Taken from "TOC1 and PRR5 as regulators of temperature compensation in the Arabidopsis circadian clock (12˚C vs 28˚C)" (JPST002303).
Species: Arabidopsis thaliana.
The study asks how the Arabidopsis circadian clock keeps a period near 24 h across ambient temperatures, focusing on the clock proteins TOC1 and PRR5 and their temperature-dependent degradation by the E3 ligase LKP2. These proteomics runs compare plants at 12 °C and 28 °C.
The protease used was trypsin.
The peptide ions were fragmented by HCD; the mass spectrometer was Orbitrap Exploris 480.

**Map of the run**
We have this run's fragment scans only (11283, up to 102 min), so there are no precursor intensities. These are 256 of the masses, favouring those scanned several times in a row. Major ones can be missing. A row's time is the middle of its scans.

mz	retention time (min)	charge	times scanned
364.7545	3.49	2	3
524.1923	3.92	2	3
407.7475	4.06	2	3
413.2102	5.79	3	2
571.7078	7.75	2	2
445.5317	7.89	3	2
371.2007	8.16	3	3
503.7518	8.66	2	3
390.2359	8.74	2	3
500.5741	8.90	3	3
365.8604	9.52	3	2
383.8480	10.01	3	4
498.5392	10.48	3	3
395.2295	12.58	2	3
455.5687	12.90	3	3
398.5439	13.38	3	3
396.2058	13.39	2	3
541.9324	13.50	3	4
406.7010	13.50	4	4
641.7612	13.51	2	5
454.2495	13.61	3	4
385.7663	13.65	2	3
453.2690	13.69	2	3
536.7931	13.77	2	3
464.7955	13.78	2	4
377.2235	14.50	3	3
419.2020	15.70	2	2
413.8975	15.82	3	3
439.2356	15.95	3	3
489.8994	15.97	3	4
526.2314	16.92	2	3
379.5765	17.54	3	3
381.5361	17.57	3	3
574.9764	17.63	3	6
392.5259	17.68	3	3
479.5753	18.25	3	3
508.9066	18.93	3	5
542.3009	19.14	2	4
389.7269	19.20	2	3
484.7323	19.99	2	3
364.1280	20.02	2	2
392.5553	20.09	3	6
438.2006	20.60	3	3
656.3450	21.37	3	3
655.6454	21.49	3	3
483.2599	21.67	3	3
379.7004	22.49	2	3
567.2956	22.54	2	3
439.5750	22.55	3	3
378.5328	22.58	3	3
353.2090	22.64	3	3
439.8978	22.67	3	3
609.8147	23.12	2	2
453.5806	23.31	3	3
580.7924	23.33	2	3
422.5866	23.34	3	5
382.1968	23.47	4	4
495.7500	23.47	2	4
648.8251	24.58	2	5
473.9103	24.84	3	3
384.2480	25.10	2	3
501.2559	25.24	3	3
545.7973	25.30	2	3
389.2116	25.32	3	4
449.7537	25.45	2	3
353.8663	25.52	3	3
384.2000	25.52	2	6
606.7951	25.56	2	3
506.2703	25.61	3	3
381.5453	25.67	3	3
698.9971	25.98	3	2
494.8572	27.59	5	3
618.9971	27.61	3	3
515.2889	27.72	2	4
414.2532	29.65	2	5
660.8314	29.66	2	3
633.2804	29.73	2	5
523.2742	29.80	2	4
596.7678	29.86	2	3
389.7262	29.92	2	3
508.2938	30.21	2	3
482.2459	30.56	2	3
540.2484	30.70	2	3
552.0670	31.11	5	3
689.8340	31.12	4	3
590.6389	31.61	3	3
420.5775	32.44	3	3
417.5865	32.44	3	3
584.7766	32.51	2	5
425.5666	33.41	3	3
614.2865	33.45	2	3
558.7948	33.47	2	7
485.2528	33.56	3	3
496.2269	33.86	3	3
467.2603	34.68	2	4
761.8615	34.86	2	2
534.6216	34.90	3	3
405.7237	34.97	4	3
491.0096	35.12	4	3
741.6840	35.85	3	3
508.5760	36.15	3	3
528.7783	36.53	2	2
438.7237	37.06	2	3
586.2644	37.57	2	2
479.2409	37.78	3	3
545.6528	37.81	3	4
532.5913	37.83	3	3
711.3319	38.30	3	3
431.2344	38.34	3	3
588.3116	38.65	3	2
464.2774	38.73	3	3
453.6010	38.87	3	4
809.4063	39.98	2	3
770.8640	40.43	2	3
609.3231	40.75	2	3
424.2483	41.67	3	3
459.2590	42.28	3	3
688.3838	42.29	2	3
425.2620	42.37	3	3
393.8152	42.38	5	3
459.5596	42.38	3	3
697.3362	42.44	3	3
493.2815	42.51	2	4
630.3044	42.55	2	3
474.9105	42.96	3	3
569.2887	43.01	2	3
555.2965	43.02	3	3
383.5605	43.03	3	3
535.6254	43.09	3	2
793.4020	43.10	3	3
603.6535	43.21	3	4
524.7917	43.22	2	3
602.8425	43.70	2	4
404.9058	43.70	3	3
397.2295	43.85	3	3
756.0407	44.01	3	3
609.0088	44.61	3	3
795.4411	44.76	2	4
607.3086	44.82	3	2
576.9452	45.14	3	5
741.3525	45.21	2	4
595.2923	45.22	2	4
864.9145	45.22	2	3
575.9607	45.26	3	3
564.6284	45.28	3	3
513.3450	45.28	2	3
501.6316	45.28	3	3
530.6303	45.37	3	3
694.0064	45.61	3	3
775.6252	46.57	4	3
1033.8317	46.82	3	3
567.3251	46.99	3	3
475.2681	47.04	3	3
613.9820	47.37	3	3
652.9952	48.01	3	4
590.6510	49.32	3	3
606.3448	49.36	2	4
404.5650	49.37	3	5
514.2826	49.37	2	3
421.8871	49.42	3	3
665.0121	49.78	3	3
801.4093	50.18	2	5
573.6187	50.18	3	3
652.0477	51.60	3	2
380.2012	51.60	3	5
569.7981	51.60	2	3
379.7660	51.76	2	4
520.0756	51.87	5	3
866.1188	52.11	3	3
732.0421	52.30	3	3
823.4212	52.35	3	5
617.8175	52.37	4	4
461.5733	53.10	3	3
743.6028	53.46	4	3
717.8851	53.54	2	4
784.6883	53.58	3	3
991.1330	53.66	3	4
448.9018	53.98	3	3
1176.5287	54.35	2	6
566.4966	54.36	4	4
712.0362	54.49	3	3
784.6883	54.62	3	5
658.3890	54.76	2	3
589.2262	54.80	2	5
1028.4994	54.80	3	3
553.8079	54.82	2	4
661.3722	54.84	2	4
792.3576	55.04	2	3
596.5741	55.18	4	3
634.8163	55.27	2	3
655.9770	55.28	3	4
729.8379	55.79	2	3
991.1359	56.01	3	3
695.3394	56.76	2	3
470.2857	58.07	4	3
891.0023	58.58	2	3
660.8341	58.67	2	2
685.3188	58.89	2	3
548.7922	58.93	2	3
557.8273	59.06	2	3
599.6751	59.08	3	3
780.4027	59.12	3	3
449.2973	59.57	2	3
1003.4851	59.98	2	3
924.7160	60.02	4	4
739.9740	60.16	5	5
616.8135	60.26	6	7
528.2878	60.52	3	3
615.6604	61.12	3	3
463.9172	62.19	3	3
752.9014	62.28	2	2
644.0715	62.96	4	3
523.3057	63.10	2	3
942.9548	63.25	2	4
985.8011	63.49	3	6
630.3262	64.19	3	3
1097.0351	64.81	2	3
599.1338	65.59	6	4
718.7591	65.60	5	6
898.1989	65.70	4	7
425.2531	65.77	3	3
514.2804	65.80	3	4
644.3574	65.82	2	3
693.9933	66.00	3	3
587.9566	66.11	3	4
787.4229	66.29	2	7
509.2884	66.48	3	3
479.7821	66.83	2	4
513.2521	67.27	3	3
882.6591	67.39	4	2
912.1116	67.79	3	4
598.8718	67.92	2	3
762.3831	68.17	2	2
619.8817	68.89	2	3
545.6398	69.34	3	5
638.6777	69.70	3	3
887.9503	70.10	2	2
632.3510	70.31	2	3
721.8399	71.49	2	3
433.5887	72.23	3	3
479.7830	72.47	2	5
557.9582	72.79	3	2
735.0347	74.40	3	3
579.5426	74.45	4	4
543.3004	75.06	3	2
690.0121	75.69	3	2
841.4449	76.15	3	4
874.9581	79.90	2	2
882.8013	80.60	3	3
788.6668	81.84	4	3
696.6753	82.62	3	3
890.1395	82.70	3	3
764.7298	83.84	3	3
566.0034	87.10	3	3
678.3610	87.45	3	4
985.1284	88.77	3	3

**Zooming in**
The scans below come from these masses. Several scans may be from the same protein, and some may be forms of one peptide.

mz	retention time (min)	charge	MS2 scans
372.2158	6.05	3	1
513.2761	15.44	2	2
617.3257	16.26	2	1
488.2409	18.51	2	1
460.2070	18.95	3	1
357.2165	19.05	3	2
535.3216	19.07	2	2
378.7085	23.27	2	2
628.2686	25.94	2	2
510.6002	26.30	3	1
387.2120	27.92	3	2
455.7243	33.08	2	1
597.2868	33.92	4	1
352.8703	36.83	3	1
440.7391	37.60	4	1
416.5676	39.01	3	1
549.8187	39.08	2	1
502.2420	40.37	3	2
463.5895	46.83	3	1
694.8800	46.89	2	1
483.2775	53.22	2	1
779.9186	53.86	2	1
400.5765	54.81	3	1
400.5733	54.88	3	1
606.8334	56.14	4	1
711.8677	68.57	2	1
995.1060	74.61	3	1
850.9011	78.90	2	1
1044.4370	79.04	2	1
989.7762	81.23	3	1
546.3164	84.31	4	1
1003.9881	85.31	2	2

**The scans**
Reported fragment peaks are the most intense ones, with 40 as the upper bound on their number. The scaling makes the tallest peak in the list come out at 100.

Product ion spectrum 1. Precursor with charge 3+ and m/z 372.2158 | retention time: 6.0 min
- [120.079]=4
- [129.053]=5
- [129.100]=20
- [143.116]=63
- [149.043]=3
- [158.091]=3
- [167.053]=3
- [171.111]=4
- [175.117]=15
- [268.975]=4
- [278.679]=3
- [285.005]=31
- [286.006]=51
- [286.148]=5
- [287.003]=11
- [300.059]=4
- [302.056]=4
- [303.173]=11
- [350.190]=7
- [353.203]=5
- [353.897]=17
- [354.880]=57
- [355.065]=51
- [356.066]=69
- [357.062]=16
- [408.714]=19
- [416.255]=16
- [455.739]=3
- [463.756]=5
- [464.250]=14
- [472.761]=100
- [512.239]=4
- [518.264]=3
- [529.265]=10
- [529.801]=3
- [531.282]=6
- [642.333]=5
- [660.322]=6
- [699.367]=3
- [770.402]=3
Call: GLKREDIQR
Confidence: 99%
Protein: Elongation factor Tu, mitochondrial (TUFA, Q9ZT91)
Peak labels: 175.117 is y1+, 303.173 is y2+, 416.255 is y3+, 531.282 is y4+, 660.322 is y5+, 408.714 is y6++, 472.761 is y7++, 353.203 is y8+++, 171.111 is b2+, 699.367 is b6+, 350.190 is b6++, 158.091 is y1-NH3+, 286.148 is y2-NH3+, 463.756 is y7-H2O++, 464.250 is y7-NH3++, 143.116 is a2+, 529.265 is int. KRED

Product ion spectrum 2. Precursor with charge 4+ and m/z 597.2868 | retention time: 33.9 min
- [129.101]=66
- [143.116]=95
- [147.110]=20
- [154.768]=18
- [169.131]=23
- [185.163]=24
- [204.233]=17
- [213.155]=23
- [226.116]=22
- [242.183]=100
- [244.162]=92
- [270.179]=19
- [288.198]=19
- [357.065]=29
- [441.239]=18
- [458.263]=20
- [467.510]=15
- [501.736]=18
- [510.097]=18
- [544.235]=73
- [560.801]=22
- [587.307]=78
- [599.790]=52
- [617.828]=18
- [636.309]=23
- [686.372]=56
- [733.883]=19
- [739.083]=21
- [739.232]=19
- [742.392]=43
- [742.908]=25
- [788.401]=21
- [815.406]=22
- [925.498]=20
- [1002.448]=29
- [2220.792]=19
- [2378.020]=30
Call: SRTIEVEEDEPVKEGEEGEPK
Confidence: 90%
Protein: Heat shock protein 90-5, chloroplastic (HSP90-5, Q9SIF2)
Peak labels: 147.110 is y1+, 244.162 is y2+, 501.736 is y9++, 599.790 is y11++, 458.263 is b4+, 587.307 is b5+, 686.372 is b6+, 815.406 is b7+, 129.101 is y1-H2O+, 441.239 is b4-NH3+

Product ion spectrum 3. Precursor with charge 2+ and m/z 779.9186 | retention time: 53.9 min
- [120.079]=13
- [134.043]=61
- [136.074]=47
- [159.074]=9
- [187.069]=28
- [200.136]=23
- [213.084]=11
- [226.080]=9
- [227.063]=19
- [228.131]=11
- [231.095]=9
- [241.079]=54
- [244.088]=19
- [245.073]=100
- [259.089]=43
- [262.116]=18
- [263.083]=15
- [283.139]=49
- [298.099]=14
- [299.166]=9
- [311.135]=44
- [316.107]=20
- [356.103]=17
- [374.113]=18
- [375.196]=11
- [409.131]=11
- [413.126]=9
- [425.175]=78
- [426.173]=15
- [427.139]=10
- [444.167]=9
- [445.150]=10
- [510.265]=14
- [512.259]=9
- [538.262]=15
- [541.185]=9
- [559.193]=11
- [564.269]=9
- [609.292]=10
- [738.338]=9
Call: no peptide assigned

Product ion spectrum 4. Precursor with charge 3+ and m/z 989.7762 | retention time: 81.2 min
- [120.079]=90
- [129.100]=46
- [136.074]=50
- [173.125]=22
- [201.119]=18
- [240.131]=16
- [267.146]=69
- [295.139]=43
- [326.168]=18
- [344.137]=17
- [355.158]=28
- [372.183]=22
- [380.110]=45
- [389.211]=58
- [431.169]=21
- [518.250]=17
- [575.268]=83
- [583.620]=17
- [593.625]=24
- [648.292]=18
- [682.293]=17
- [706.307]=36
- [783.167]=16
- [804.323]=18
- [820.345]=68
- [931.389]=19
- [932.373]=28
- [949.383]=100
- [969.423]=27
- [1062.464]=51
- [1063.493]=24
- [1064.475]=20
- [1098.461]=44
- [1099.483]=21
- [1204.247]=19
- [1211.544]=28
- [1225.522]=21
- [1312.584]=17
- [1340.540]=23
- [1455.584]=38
Call: FFSSKNEEELTSLDDYIENMGENQK
Confidence: 90%
Protein: Heat shock protein 90-5, chloroplastic (HSP90-5, Q9SIF2)
Peak labels: 389.211 is y3+, 518.250 is y4+, 575.268 is y5+, 706.307 is y6+, 820.345 is y7+, 949.383 is y8+, 1062.464 is y9+, 1340.540 is y11+, 1455.584 is y12+, 1064.475 is y18++, 295.139 is b2+, 969.423 is b8+, 1098.461 is b9+, 1211.544 is b10+, 1312.584 is b11+, 1225.522 is b21++, 129.100 is y1-H2O+, 372.183 is y3-NH3+, 931.389 is y8-H2O+, 932.373 is y8-NH3+, 648.292 is b11-NH3++, 267.146 is a2+, 173.125 is int. SL-CO, 201.119 is int. SL, 431.169 is int. SLDD, 120.079 is imm(F), 136.074 is imm(Y)

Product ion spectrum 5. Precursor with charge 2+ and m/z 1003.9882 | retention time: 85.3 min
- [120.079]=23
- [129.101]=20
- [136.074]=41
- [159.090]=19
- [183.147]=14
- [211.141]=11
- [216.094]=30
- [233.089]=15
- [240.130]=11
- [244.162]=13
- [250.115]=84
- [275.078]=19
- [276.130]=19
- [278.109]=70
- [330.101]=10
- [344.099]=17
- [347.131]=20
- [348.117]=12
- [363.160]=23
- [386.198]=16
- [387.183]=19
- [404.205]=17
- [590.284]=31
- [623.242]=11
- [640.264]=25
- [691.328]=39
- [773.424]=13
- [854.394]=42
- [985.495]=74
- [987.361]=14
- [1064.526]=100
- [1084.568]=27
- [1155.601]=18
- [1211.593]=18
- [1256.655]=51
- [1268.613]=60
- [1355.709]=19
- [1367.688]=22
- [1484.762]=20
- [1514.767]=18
Call: NYSQFVGFPIYTWQEK
Confidence: 99%
Protein: Heat shock protein 90-5, chloroplastic (HSP90-5, Q9SIF2)
Peak labels: 404.205 is y3+, 590.284 is y4+, 691.328 is y5+, 854.394 is y6+, 1064.526 is y8+, 1211.593 is y9+, 1268.613 is y10+, 1367.688 is y11+, 278.109 is b2+, 640.264 is b5+, 129.101 is y1-H2O+, 386.198 is y3-H2O+, 387.183 is y3-NH3+, 347.131 is b3-H2O+, 348.117 is b3-NH3+, 623.242 is b5-NH3+, 250.115 is a2+, 183.147 is int. PI-CO, 211.141 is int. PI, 216.094 is int. SQ, 276.130 is int. QF, 363.160 is int. SQF, 120.079 is imm(F), 136.074 is imm(Y), 159.090 is imm(W)

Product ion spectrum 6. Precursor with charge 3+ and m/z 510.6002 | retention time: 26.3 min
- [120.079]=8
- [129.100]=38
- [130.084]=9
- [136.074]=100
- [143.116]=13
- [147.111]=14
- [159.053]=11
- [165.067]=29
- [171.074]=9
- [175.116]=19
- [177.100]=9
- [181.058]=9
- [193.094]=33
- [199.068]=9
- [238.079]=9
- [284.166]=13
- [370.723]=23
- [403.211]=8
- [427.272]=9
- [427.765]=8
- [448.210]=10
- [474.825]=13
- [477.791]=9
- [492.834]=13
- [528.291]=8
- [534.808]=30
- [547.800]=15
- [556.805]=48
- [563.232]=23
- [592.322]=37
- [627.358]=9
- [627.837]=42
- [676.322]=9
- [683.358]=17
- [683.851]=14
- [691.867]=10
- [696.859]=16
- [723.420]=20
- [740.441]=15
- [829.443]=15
Call: M[Oxidation]QADNTLPLAQRR
Confidence: 99%
Protein: Mitochondrial dicarboxylate/tricarboxylate transporter DTC (DTC, Q9C5M0)
Peak labels: 175.116 is y1+, 740.441 is y6+, 370.723 is y6++, 477.791 is y8++, 534.808 is y9++, 592.322 is y10++, 627.837 is y11++, 691.867 is y12++, 723.420 is y6-NH3+, 683.358 is y12-NH3++

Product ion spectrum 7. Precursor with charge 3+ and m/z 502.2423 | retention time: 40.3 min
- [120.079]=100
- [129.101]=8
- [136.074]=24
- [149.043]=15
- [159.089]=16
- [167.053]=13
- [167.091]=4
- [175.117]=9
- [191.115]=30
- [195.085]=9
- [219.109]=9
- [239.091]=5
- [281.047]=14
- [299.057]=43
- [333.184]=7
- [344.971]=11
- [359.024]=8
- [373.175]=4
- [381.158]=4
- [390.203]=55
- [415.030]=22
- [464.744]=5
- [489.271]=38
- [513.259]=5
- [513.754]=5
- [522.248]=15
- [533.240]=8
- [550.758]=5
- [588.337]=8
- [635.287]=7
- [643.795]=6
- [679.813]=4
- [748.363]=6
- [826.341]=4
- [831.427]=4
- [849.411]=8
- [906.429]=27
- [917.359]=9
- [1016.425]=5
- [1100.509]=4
Call: FAWGHGTC[Carbamidomethyl]VVGGTR
Confidence: 99%
Protein: Adagio protein 1 (ADO1, Q94BT6)
Peak labels: 175.117 is y1+, 333.184 is y3+, 390.203 is y4+, 489.271 is y5+, 588.337 is y6+, 748.363 is y7+, 849.411 is y8+, 906.429 is y9+, 522.248 is y10++, 1100.509 is y11+, 550.758 is y11++, 643.795 is y12++, 219.109 is b2+, 917.359 is b8+, 1016.425 is b9+, 373.175 is y4-NH3+, 635.287 is y12-NH3++, 191.115 is a2+, 167.091 is int. GH-CO, 195.085 is int. GH, 381.158 is int. WGH, 120.079 is imm(F), 159.089 is imm(W)

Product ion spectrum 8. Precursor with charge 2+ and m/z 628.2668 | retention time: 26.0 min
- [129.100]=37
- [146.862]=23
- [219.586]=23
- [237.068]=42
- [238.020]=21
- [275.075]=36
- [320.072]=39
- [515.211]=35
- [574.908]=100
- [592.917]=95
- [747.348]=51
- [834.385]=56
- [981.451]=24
Call: C[Carbamidomethyl]NFSAC[Carbamidomethyl]AVGNR
Confidence: 90%
Protein: Adagio protein 1 (ADO1, Q94BT6) (or a close relative)
Peak labels: 747.348 is y7+, 834.385 is y8+, 981.451 is y9+

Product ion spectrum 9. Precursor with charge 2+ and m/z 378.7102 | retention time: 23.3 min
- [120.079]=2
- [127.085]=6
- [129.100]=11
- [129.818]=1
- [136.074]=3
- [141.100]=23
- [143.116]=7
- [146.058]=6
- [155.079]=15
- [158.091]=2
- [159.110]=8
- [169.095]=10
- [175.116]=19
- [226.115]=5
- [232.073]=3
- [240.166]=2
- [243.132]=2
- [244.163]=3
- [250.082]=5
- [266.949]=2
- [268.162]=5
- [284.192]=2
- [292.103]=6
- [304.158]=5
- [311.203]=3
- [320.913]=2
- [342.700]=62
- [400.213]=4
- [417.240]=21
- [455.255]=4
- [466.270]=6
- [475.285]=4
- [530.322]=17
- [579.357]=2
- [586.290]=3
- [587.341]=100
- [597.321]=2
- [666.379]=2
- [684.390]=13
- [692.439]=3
Call: unassigned

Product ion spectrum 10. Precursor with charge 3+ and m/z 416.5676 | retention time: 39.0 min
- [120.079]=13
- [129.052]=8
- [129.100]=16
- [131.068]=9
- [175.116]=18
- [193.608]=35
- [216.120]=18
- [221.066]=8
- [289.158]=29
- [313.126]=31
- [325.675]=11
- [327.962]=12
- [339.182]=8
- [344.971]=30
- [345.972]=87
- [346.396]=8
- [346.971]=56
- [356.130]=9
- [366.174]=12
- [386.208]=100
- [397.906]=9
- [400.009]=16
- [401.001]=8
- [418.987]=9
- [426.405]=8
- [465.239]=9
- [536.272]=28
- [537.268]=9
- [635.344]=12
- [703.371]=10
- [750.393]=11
Call: LDHVAVNLPGGR
Confidence: 99%
Protein: Adagio protein 1 (ADO1, Q94BT6)
Peak labels: 175.116 is y1+, 289.158 is y3+, 386.208 is y4+, 193.608 is y4++, 366.174 is b3+, 465.239 is b4+, 536.272 is b5+, 635.344 is b6+

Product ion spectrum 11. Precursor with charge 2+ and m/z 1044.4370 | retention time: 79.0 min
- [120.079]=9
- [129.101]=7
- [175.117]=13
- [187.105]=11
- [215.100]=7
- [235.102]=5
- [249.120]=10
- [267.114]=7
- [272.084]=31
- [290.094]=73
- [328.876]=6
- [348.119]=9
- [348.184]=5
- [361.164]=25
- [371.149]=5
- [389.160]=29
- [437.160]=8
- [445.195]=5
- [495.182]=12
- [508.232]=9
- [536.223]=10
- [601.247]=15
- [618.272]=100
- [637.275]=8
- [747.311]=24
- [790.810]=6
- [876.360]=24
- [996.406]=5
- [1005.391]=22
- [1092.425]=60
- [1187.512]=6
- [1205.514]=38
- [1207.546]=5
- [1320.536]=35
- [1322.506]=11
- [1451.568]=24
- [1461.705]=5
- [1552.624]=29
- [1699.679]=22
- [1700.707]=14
Call: SSDVFTMDLSEEEPC[Carbamidomethyl]WR
Confidence: 99%
Protein: Adagio protein 1 (ADO1, Q94BT6)
Peak labels: 175.117 is y1+, 618.272 is y4+, 747.311 is y5+, 876.360 is y6+, 1005.391 is y7+, 1092.425 is y8+, 1205.514 is y9+, 1320.536 is y10+, 1451.568 is y11+, 1552.624 is y12+, 1699.679 is y13+, 290.094 is b3+, 389.160 is b4+, 536.223 is b5+, 637.275 is b6+, 996.406 is b9+, 601.247 is y4-NH3+, 1187.512 is y9-H2O+, 272.084 is b3-H2O+, 371.149 is b4-H2O+, 361.164 is a4+, 508.232 is a5+, 187.105 is int. DV-CO, 215.100 is int. DV, 249.120 is int. FT, 348.119 is int. TMD, 495.182 is int. FTMD, 120.079 is imm(F)

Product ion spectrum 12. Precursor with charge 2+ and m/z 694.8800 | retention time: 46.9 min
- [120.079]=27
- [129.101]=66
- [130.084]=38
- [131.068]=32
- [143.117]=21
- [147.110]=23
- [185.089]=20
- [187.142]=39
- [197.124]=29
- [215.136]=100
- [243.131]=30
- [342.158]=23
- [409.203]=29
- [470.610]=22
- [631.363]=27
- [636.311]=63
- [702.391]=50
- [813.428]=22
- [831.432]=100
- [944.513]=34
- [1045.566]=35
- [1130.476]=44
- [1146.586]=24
Call: ELTTLEAAAWRK
Confidence: 99%
Protein: Adagio protein 1 (ADO1, Q94BT6)
Peak labels: 147.110 is y1+, 631.363 is y5+, 702.391 is y6+, 831.432 is y7+, 944.513 is y8+, 1045.566 is y9+, 243.131 is b2+, 129.101 is y1-H2O+, 130.084 is y1-NH3+, 813.428 is y7-H2O+, 215.136 is a2+

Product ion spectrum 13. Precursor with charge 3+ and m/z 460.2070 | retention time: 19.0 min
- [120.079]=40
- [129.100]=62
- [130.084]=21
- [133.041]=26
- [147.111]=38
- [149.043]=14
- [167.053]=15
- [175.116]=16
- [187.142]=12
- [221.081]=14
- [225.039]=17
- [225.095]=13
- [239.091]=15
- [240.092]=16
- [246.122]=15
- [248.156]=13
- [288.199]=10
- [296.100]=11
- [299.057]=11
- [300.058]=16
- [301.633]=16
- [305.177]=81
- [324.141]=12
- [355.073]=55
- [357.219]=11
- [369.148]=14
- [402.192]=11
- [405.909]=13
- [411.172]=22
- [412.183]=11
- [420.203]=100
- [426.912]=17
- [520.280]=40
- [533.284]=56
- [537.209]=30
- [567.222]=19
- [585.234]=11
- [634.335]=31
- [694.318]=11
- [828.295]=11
Call: SWHSSC[Carbamidomethyl]TLDGTK
Confidence: 99%
Protein: Adagio protein 1 (ADO1, Q94BT6) (or a close relative)
Peak labels: 147.111 is y1+, 248.156 is y2+, 305.177 is y3+, 420.203 is y4+, 533.284 is y5+, 634.335 is y6+, 411.172 is b3+, 585.234 is b5+, 129.100 is y1-H2O+, 130.084 is y1-NH3+, 402.192 is y4-H2O+, 567.222 is b5-H2O+, 828.295 is b7-H2O+, 246.122 is a2+, 225.095 is int. HS, 324.141 is int. WH, 133.041 is imm(C(cam))

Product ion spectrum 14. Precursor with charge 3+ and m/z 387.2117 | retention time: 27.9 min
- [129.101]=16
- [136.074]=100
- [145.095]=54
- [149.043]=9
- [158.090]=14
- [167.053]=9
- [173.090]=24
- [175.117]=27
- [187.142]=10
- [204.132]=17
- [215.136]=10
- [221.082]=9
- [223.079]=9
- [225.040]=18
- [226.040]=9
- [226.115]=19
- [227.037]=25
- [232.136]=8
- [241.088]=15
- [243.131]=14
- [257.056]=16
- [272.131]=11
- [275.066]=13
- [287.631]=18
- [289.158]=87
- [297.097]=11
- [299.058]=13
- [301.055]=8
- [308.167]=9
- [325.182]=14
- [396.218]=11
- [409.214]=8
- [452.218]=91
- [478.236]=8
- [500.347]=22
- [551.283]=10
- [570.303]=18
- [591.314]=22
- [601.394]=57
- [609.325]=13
Call: LGHTLSVYGGR
Confidence: 99%
Protein: Adagio protein 1 (ADO1, Q94BT6)
Peak labels: 175.117 is y1+, 232.136 is y2+, 289.158 is y3+, 452.218 is y4+, 551.283 is y5+, 308.167 is b3+, 409.214 is b4+, 609.325 is b6+, 158.090 is y1-NH3+, 272.131 is y3-NH3+, 591.314 is b6-H2O+, 187.142 is int. TL-CO, 215.136 is int. TL, 136.074 is imm(Y)

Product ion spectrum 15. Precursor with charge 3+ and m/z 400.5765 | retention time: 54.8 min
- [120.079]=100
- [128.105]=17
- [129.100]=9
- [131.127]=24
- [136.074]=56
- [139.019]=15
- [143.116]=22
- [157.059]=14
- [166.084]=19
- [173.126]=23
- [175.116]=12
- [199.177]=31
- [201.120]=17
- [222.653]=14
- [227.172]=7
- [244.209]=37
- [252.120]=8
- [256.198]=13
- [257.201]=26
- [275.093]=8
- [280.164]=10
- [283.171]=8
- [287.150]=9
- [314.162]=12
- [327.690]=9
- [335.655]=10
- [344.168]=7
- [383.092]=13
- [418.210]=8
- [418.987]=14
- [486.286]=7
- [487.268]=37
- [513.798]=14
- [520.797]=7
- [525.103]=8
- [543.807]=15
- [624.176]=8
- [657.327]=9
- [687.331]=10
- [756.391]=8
Call: LLSLVDDIRR
Confidence: 99%
Protein: Immune-associated nucleotide-binding protein 7 (IAN7, Q9C8V2)
Peak labels: 175.116 is y1+, 222.653 is y3++, 280.164 is y4++, 487.268 is y8++, 543.807 is y9++, 227.172 is b2+, 657.327 is y5-NH3+, 756.391 is y6-NH3+, 199.177 is a2+

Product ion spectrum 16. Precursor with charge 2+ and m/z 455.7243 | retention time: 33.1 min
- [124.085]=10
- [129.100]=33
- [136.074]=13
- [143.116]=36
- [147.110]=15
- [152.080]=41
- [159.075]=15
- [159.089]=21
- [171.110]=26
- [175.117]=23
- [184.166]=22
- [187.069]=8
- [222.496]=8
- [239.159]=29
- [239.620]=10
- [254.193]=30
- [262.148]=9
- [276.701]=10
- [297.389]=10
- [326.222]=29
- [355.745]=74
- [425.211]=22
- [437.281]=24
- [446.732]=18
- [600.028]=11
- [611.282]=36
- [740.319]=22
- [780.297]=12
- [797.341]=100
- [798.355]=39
Call: IGEWYSR
Confidence: 99%
Protein: Prostaglandin E synthase 2 (MJC20.26, Q9FHX0)
Peak labels: 175.117 is y1+, 262.148 is y2+, 425.211 is y3+, 611.282 is y4+, 740.319 is y5+, 797.341 is y6+, 171.110 is b2+, 143.116 is a2+, 136.074 is imm(Y), 159.089 is imm(W)

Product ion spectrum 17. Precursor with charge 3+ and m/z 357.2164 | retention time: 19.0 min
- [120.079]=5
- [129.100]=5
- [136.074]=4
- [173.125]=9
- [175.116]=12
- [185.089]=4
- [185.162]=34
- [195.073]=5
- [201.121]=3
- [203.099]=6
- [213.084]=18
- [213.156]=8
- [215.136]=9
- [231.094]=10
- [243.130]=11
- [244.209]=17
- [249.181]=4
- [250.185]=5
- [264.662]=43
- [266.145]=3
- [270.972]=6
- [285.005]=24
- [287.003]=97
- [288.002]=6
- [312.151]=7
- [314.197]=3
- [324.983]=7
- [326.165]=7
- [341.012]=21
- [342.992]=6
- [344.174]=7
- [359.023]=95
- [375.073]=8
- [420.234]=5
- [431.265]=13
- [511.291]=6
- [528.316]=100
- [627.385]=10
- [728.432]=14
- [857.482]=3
Call: VLETVPGAKR
Confidence: 99%
Protein: Adagio protein 1 (ADO1, Q94BT6)
Peak labels: 175.116 is y1+, 431.265 is y4+, 528.316 is y5+, 264.662 is y5++, 627.385 is y6+, 314.197 is y6++, 728.432 is y7+, 213.156 is b2+, 511.291 is y5-NH3+, 420.234 is y8-H2O++, 185.162 is a2+, 326.165 is int. LET-H2O, 344.174 is int. LET

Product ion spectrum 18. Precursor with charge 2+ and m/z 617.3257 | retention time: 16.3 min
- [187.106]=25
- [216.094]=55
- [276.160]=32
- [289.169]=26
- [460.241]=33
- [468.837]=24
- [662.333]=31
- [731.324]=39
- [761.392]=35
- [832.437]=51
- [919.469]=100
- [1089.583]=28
Call: SGAVSAVEKETR
Confidence: 90%
Protein: Cyclase-associated protein 1 (CAP1, O65902)
Peak labels: 276.160 is y2+, 662.333 is y5+, 832.437 is y7+, 919.469 is y8+, 460.241 is y8++, 216.094 is b3+, 187.106 is int. VS

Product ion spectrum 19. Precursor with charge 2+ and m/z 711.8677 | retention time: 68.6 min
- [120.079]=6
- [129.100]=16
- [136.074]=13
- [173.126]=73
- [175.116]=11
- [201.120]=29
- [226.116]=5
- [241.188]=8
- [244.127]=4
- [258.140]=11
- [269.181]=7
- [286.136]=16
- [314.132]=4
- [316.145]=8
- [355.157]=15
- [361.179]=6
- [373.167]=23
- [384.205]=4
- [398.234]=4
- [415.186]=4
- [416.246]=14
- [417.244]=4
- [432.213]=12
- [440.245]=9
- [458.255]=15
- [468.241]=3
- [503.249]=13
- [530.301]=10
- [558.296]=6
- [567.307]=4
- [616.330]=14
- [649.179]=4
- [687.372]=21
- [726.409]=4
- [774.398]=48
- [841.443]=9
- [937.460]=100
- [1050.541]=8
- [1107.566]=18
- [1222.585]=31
Call: SIDGIYSALAAGER
Confidence: 99%
Protein: Adagio protein 1 (ADO1, Q94BT6)
Peak labels: 175.116 is y1+, 361.179 is y3+, 432.213 is y4+, 503.249 is y5+, 616.330 is y6+, 687.372 is y7+, 774.398 is y8+, 937.460 is y9+, 1050.541 is y10+, 1107.566 is y11+, 1222.585 is y12+, 201.120 is b2+, 316.145 is b3+, 373.167 is b4+, 415.186 is y4-NH3+, 355.157 is b4-H2O+, 468.241 is b5-H2O+, 173.126 is a2+, 286.136 is int. IDG, 136.074 is imm(Y)

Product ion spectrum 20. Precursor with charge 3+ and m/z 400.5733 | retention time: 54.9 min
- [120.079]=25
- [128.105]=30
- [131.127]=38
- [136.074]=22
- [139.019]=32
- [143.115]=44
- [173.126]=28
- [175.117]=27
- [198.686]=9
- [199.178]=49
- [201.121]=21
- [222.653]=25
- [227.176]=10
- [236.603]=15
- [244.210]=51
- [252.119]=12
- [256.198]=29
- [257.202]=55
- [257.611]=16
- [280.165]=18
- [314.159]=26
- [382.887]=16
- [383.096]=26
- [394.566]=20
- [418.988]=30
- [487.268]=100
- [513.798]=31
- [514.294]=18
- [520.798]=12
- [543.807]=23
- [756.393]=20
The same precursor as scan 15 and at about the same time. Shared peaks include that scan's y1+, y3++, y4++, y8++ and y9++.
Call: LLSLVDDIRR
Confidence: 98%
Protein: Immune-associated nucleotide-binding protein 7 (IAN7, Q9C8V2)
Peak labels: 175.117 is y1+, 222.653 is y3++, 280.165 is y4++, 487.268 is y8++, 543.807 is y9++, 756.393 is y6-NH3+, 199.178 is a2+, 394.566 is p-H2O+++

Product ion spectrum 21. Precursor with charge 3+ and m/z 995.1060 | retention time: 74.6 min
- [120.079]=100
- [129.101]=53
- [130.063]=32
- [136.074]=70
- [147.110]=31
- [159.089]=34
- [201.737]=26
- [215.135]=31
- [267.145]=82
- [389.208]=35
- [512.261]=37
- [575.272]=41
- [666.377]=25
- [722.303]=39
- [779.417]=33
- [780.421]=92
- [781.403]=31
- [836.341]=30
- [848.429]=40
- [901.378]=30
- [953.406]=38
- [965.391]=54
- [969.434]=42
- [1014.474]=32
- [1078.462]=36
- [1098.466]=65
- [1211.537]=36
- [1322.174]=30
Compared with scan 4, the neutral mass is about 15.99 Da heavier. Recurring here: that scan's b9+, b10+, y3+ and y5+. Shifted by that mass: scan 4's y6+ to 722.303, y7+ to 836.341, y8+ to 965.391, y9+ to 1078.462.
Call: FFSSKNEEELTSLDDYIENM[Oxidation]GENQK
Confidence: 90%
Protein: Heat shock protein 90-5, chloroplastic (HSP90-5, Q9SIF2)
Peak labels: 147.110 is y1+, 389.208 is y3+, 575.272 is y5+, 722.303 is y6+, 836.341 is y7+, 965.391 is y8+, 1078.462 is y9+, 1098.466 is b9+, 1211.537 is b10+, 953.406 is b16++, 129.101 is y1-H2O+, 1014.474 is y9-CH4SO+, 267.145 is a2+, 215.135 is int. LT, 120.079 is imm(F), 136.074 is imm(Y)

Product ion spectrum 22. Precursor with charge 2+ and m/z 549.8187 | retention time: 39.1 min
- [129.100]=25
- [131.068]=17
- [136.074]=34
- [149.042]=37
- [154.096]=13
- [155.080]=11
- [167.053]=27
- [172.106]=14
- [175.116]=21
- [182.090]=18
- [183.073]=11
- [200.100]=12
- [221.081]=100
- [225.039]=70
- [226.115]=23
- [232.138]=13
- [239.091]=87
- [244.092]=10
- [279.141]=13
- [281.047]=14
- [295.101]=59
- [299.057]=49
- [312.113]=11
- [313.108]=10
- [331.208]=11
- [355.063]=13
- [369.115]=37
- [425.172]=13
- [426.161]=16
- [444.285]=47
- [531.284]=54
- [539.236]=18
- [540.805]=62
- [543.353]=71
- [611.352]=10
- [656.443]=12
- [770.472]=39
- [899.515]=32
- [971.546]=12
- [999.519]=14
Call: QAENIVLVGR
Confidence: 99%
Protein: Immune-associated nucleotide-binding protein 7 (IAN7, Q9C8V2)
Peak labels: 175.116 is y1+, 232.138 is y2+, 331.208 is y3+, 444.285 is y4+, 543.353 is y5+, 656.443 is y6+, 770.472 is y7+, 899.515 is y8+, 200.100 is b2+, 182.090 is b2-H2O+, 183.073 is b2-NH3+, 312.113 is b3-NH3+, 425.172 is b4-H2O+, 426.161 is b4-NH3+, 539.236 is b5-NH3+, 172.106 is a2+, 540.805 is p-H2O++

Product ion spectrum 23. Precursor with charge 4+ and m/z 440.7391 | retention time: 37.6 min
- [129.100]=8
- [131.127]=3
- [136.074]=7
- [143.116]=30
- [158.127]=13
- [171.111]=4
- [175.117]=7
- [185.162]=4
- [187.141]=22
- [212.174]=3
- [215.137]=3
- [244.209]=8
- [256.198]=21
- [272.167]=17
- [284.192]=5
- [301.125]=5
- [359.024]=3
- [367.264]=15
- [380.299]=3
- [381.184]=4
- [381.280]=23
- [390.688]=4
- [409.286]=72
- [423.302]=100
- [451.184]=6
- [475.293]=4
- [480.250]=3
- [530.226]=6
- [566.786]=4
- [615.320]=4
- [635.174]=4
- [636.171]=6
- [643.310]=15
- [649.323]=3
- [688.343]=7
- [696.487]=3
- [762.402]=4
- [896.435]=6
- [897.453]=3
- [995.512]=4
Call: GITIATAHVEYETAKR
Confidence: 90%
Protein: Elongation factor Tu, mitochondrial (TUFA, Q9ZT91)
Peak labels: 175.117 is y1+, 475.293 is y4+, 896.435 is y7+, 995.512 is y8+, 566.786 is y9++, 688.343 is y12++, 171.111 is b2+, 143.116 is a2+, 136.074 is imm(Y)

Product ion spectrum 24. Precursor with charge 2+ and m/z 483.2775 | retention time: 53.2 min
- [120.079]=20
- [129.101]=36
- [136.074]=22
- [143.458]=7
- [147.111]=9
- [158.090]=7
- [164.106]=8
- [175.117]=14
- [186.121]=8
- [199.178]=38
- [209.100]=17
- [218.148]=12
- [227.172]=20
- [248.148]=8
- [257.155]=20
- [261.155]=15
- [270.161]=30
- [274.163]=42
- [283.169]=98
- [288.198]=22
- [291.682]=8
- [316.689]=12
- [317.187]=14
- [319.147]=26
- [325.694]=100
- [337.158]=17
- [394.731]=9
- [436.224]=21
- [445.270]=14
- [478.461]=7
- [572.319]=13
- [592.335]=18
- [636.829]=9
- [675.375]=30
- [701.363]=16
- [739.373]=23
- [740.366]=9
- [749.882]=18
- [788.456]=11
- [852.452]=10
Call: ILM[Oxidation]FGGLAK
Confidence: 99%
Protein: Adagio protein 1 (ADO1, Q94BT6) (or a close relative)
Peak labels: 147.111 is y1+, 218.148 is y2+, 445.270 is y5+, 592.335 is y6+, 739.373 is y7+, 852.452 is y8+, 227.172 is b2+, 129.101 is y1-H2O+, 675.375 is y7-CH4SO+, 788.456 is y8-CH4SO+, 199.178 is a2+, 120.079 is imm(F)

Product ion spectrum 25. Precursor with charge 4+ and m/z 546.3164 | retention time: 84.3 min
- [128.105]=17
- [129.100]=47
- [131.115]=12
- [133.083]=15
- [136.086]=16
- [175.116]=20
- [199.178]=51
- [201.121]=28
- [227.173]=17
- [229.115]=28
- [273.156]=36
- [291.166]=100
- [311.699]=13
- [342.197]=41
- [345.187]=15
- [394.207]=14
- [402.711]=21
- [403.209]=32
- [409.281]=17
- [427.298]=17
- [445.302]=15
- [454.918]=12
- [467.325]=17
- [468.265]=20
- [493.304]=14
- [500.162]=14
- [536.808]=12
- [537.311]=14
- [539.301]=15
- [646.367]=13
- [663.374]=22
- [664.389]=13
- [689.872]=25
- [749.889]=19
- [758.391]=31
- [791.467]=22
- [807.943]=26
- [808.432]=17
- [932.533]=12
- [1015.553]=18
Call: LLDLIVHSLYSHKEVFLR
Confidence: 99%
Protein: Heat shock protein 90-5, chloroplastic (HSP90-5, Q9SIF2)
Peak labels: 175.116 is y1+, 663.374 is y5+, 791.467 is y6+, 1015.553 is y8+, 689.872 is y11++, 758.391 is y12++, 807.943 is y13++, 227.173 is b2+, 342.197 is b3+, 749.889 is y12-NH3++, 199.178 is a2+

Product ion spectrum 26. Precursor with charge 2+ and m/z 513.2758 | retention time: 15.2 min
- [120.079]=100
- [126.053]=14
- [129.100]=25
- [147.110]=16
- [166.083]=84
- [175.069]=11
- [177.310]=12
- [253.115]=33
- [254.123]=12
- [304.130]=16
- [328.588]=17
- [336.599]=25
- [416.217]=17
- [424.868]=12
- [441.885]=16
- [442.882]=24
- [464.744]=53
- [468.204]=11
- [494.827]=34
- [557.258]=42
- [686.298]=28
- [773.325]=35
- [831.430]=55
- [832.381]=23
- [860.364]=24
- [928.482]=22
Call: unidentified

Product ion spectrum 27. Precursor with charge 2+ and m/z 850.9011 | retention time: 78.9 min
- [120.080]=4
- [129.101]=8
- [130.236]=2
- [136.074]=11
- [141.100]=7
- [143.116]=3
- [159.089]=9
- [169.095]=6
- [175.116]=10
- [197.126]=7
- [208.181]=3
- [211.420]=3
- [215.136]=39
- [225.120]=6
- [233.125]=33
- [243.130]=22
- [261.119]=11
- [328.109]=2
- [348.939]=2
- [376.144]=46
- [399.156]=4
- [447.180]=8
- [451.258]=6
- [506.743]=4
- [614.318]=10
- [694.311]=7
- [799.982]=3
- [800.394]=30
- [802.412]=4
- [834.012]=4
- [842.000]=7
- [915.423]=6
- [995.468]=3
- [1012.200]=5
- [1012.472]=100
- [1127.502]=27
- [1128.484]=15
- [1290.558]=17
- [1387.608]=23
Call: ELAPYDPDWYYIR
Confidence: 99%
Protein: Small ribosomal subunit protein eS19x (RPS19C, Q9FNP8) (or a close relative)
Peak labels: 175.116 is y1+, 451.258 is y3+, 614.318 is y4+, 800.394 is y5+, 915.423 is y6+, 1012.472 is y7+, 506.743 is y7++, 1127.502 is y8+, 1290.558 is y9+, 1387.608 is y10+, 694.311 is y10++, 243.130 is b2+, 225.120 is b2-H2O+, 215.136 is a2+, 141.100 is int. AP-CO, 169.095 is int. AP, 233.125 is int. PY-CO, 261.119 is int. PY, 328.109 is int. DPD, 376.144 is int. PYD, 447.180 is int. APYD, 136.074 is imm(Y), 159.089 is imm(W)

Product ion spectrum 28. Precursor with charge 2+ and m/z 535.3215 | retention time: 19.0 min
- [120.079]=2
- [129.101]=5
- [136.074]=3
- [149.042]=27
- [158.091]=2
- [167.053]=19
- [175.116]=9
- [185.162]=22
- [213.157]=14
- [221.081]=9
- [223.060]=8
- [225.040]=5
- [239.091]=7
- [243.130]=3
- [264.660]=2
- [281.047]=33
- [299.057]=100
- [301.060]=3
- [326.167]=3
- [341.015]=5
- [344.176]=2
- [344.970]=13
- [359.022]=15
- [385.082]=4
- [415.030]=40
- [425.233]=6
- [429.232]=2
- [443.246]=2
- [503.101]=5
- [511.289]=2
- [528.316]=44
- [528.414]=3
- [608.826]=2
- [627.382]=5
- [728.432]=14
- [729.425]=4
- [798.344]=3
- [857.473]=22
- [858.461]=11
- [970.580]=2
Same neutral mass as scan 17, at another charge and at about the same time. Recurring here: that scan's b2+, y1+, y5+, y5++, y6+ and y7+.
Call: VLETVPGAKR
Confidence: 99%
Protein: Adagio protein 1 (ADO1, Q94BT6)
Peak labels: 175.116 is y1+, 528.316 is y5+, 264.660 is y5++, 627.382 is y6+, 728.432 is y7+, 857.473 is y8+, 429.232 is y8++, 213.157 is b2+, 443.246 is b4+, 158.091 is y1-NH3+, 511.289 is y5-NH3+, 425.233 is b4-H2O+, 185.162 is a2+, 326.167 is int. LET-H2O, 344.176 is int. LET

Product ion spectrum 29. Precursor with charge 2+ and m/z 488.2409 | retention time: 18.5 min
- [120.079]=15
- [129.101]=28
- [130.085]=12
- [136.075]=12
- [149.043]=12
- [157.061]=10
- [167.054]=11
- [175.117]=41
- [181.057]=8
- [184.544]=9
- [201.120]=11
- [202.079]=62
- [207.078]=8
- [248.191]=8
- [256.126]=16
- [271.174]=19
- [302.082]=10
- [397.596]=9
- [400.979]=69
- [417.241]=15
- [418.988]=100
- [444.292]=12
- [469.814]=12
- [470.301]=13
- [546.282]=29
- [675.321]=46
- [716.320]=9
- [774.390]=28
Call: SNVEELER
Confidence: 99%
Protein: ATPase GET3A (GET3A, Q949M9)
Peak labels: 175.117 is y1+, 417.241 is y3+, 546.282 is y4+, 675.321 is y5+, 774.390 is y6+, 202.079 is b2+

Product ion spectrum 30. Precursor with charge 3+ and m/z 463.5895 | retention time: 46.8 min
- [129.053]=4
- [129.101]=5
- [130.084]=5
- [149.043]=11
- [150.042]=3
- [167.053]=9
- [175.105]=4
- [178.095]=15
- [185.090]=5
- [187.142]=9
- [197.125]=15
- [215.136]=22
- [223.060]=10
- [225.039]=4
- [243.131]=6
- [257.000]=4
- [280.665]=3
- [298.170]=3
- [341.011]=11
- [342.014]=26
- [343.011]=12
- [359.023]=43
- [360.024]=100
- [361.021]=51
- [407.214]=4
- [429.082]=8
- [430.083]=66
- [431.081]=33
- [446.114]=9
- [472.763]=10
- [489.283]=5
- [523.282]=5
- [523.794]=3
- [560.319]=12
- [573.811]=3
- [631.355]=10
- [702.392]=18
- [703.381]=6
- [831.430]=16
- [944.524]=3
The same neutral mass as scan 12, at another charge and at about the same time. Recurring here: that scan's b2+, y5+, y6+, y7+ and y8+.
Call: ELTTLEAAAWRK
Confidence: 90%
Protein: Adagio protein 1 (ADO1, Q94BT6)
Peak labels: 489.283 is y3+, 560.319 is y4+, 280.665 is y4++, 631.355 is y5+, 702.392 is y6+, 831.430 is y7+, 944.524 is y8+, 472.763 is y8++, 523.282 is y9++, 573.811 is y10++, 243.131 is b2+, 129.101 is y1-H2O+, 130.084 is y1-NH3+, 407.214 is y7-H2O++, 215.136 is a2+

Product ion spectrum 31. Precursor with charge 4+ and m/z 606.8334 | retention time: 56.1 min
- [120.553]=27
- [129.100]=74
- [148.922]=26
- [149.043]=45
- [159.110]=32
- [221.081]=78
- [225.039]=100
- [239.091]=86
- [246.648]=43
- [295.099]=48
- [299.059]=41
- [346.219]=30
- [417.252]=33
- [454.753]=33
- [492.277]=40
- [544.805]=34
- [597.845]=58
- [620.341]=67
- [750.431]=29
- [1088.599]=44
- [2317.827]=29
Call: HILQQLQTM[Oxidation]NIVDLDTKGGRK
Confidence: 60%
Runners-up: anything else, probability 40%
Protein: Small ribosomal subunit protein eS19x (RPS19C, Q9FNP8), if the peptide is right
Peak labels: 417.252 is y4+, 1088.599 is y10+, 544.805 is y10++, 246.648 is b4++, 620.341 is b5+, 129.100 is y1-H2O+, 346.219 is b3-H2O+

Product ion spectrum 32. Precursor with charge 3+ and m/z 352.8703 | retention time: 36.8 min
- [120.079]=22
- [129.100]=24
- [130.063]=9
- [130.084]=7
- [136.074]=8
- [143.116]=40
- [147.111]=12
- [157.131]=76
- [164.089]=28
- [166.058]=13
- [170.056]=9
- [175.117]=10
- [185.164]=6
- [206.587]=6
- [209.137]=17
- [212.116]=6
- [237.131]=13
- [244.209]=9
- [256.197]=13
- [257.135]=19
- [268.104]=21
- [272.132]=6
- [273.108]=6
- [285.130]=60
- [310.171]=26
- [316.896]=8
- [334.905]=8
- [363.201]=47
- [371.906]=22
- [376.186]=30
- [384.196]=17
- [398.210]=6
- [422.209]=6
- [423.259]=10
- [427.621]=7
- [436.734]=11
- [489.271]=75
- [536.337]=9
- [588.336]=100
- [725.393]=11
Call: AIFHVLSNR
Confidence: 99%
Protein: Protein PLASTID TRANSCRIPTIONALLY ACTIVE 7 (PTAC7, Q8VZV9)
Peak labels: 175.117 is y1+, 376.186 is y3+, 489.271 is y4+, 588.336 is y5+, 725.393 is y6+, 363.201 is y6++, 436.734 is y7++, 272.132 is y2-NH3+, 157.131 is a2+, 209.137 is int. HV-CO, 237.131 is int. HV, 257.135 is int. FH-CO, 285.130 is int. FH, 384.196 is int. FHV, 398.210 is int. IFH, 120.079 is imm(F)

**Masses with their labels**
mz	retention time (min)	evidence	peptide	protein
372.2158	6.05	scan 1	GLKREDIQR	TUFA
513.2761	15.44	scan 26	unassigned	-
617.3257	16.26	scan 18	SGAVSAVEKETR	CAP1
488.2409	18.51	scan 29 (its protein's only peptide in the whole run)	SNVEELER	GET3A (rests on one peptide)
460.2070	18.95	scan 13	SWHSSC[Carbamidomethyl]TLDGTK	ADO1 (or a close relative)
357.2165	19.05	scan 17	VLETVPGAKR	ADO1
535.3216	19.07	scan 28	VLETVPGAKR	ADO1
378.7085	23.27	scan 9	unassigned	-
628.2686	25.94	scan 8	C[Carbamidomethyl]NFSAC[Carbamidomethyl]AVGNR	ADO1 (or a close relative)
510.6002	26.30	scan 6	M[Oxidation]QADNTLPLAQRR	DTC
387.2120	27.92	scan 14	LGHTLSVYGGR	ADO1
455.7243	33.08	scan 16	IGEWYSR	MJC20.26
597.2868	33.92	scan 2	SRTIEVEEDEPVKEGEEGEPK	HSP90-5
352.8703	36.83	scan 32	AIFHVLSNR	PTAC7
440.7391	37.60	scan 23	GITIATAHVEYETAKR	TUFA
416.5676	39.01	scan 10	LDHVAVNLPGGR	ADO1
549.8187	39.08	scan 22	QAENIVLVGR	IAN7
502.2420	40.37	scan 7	FAWGHGTC[Carbamidomethyl]VVGGTR	ADO1
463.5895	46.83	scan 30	ELTTLEAAAWRK	ADO1
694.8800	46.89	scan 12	ELTTLEAAAWRK	ADO1
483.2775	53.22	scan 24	ILM[Oxidation]FGGLAK	ADO1 (or a close relative)
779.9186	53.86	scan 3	unassigned	-
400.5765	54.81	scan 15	LLSLVDDIRR	IAN7
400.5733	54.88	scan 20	LLSLVDDIRR	IAN7
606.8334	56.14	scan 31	HILQQLQTM[Oxidation]NIVDLDTKGGRK (uncertain)	RPS19C, if the peptide is right
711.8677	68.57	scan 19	SIDGIYSALAAGER	ADO1
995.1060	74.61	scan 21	FFSSKNEEELTSLDDYIENM[Oxidation]GENQK	HSP90-5
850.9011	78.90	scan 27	ELAPYDPDWYYIR	RPS19C (or a close relative)
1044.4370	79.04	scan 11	SSDVFTMDLSEEEPC[Carbamidomethyl]WR	ADO1
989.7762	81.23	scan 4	FFSSKNEEELTSLDDYIENMGENQK	HSP90-5
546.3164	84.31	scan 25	LLDLIVHSLYSHKEVFLR	HSP90-5
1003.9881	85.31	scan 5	NYSQFVGFPIYTWQEK	HSP90-5

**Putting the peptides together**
- Scans 1 and 23: 2 peptides of Elongation factor Tu, mitochondrial (TUFA, Q9ZT91). These scans cover residues 115-130 and 341-349 of its 454 residues.
- Scans 2, 4, 5, 21 and 25: 4 peptides of Heat shock protein 90-5, chloroplastic (HSP90-5, Q9SIF2). These scans cover residues 88-105, 277-313 and 508-532 of its 780 residues.
- Scans 7, 8, 10, 11, 12, 13, 14, 17, 19, 24, 28 and 30: 10 peptides of Adagio protein 1 (ADO1, Q94BT6). These scans cover residues 175-188, 253-262, 271-282, 294-304, 398-409, 451-461, 463-471, 479-495, 517-528 and 569-582 of its 609 residues. 3 of the peptides could also come from a close relative.
- Scans 15, 20 and 22: 2 peptides of Immune-associated nucleotide-binding protein 7 (IAN7, Q9C8V2). These scans cover residues 15-24 and 197-206 of its 311 residues.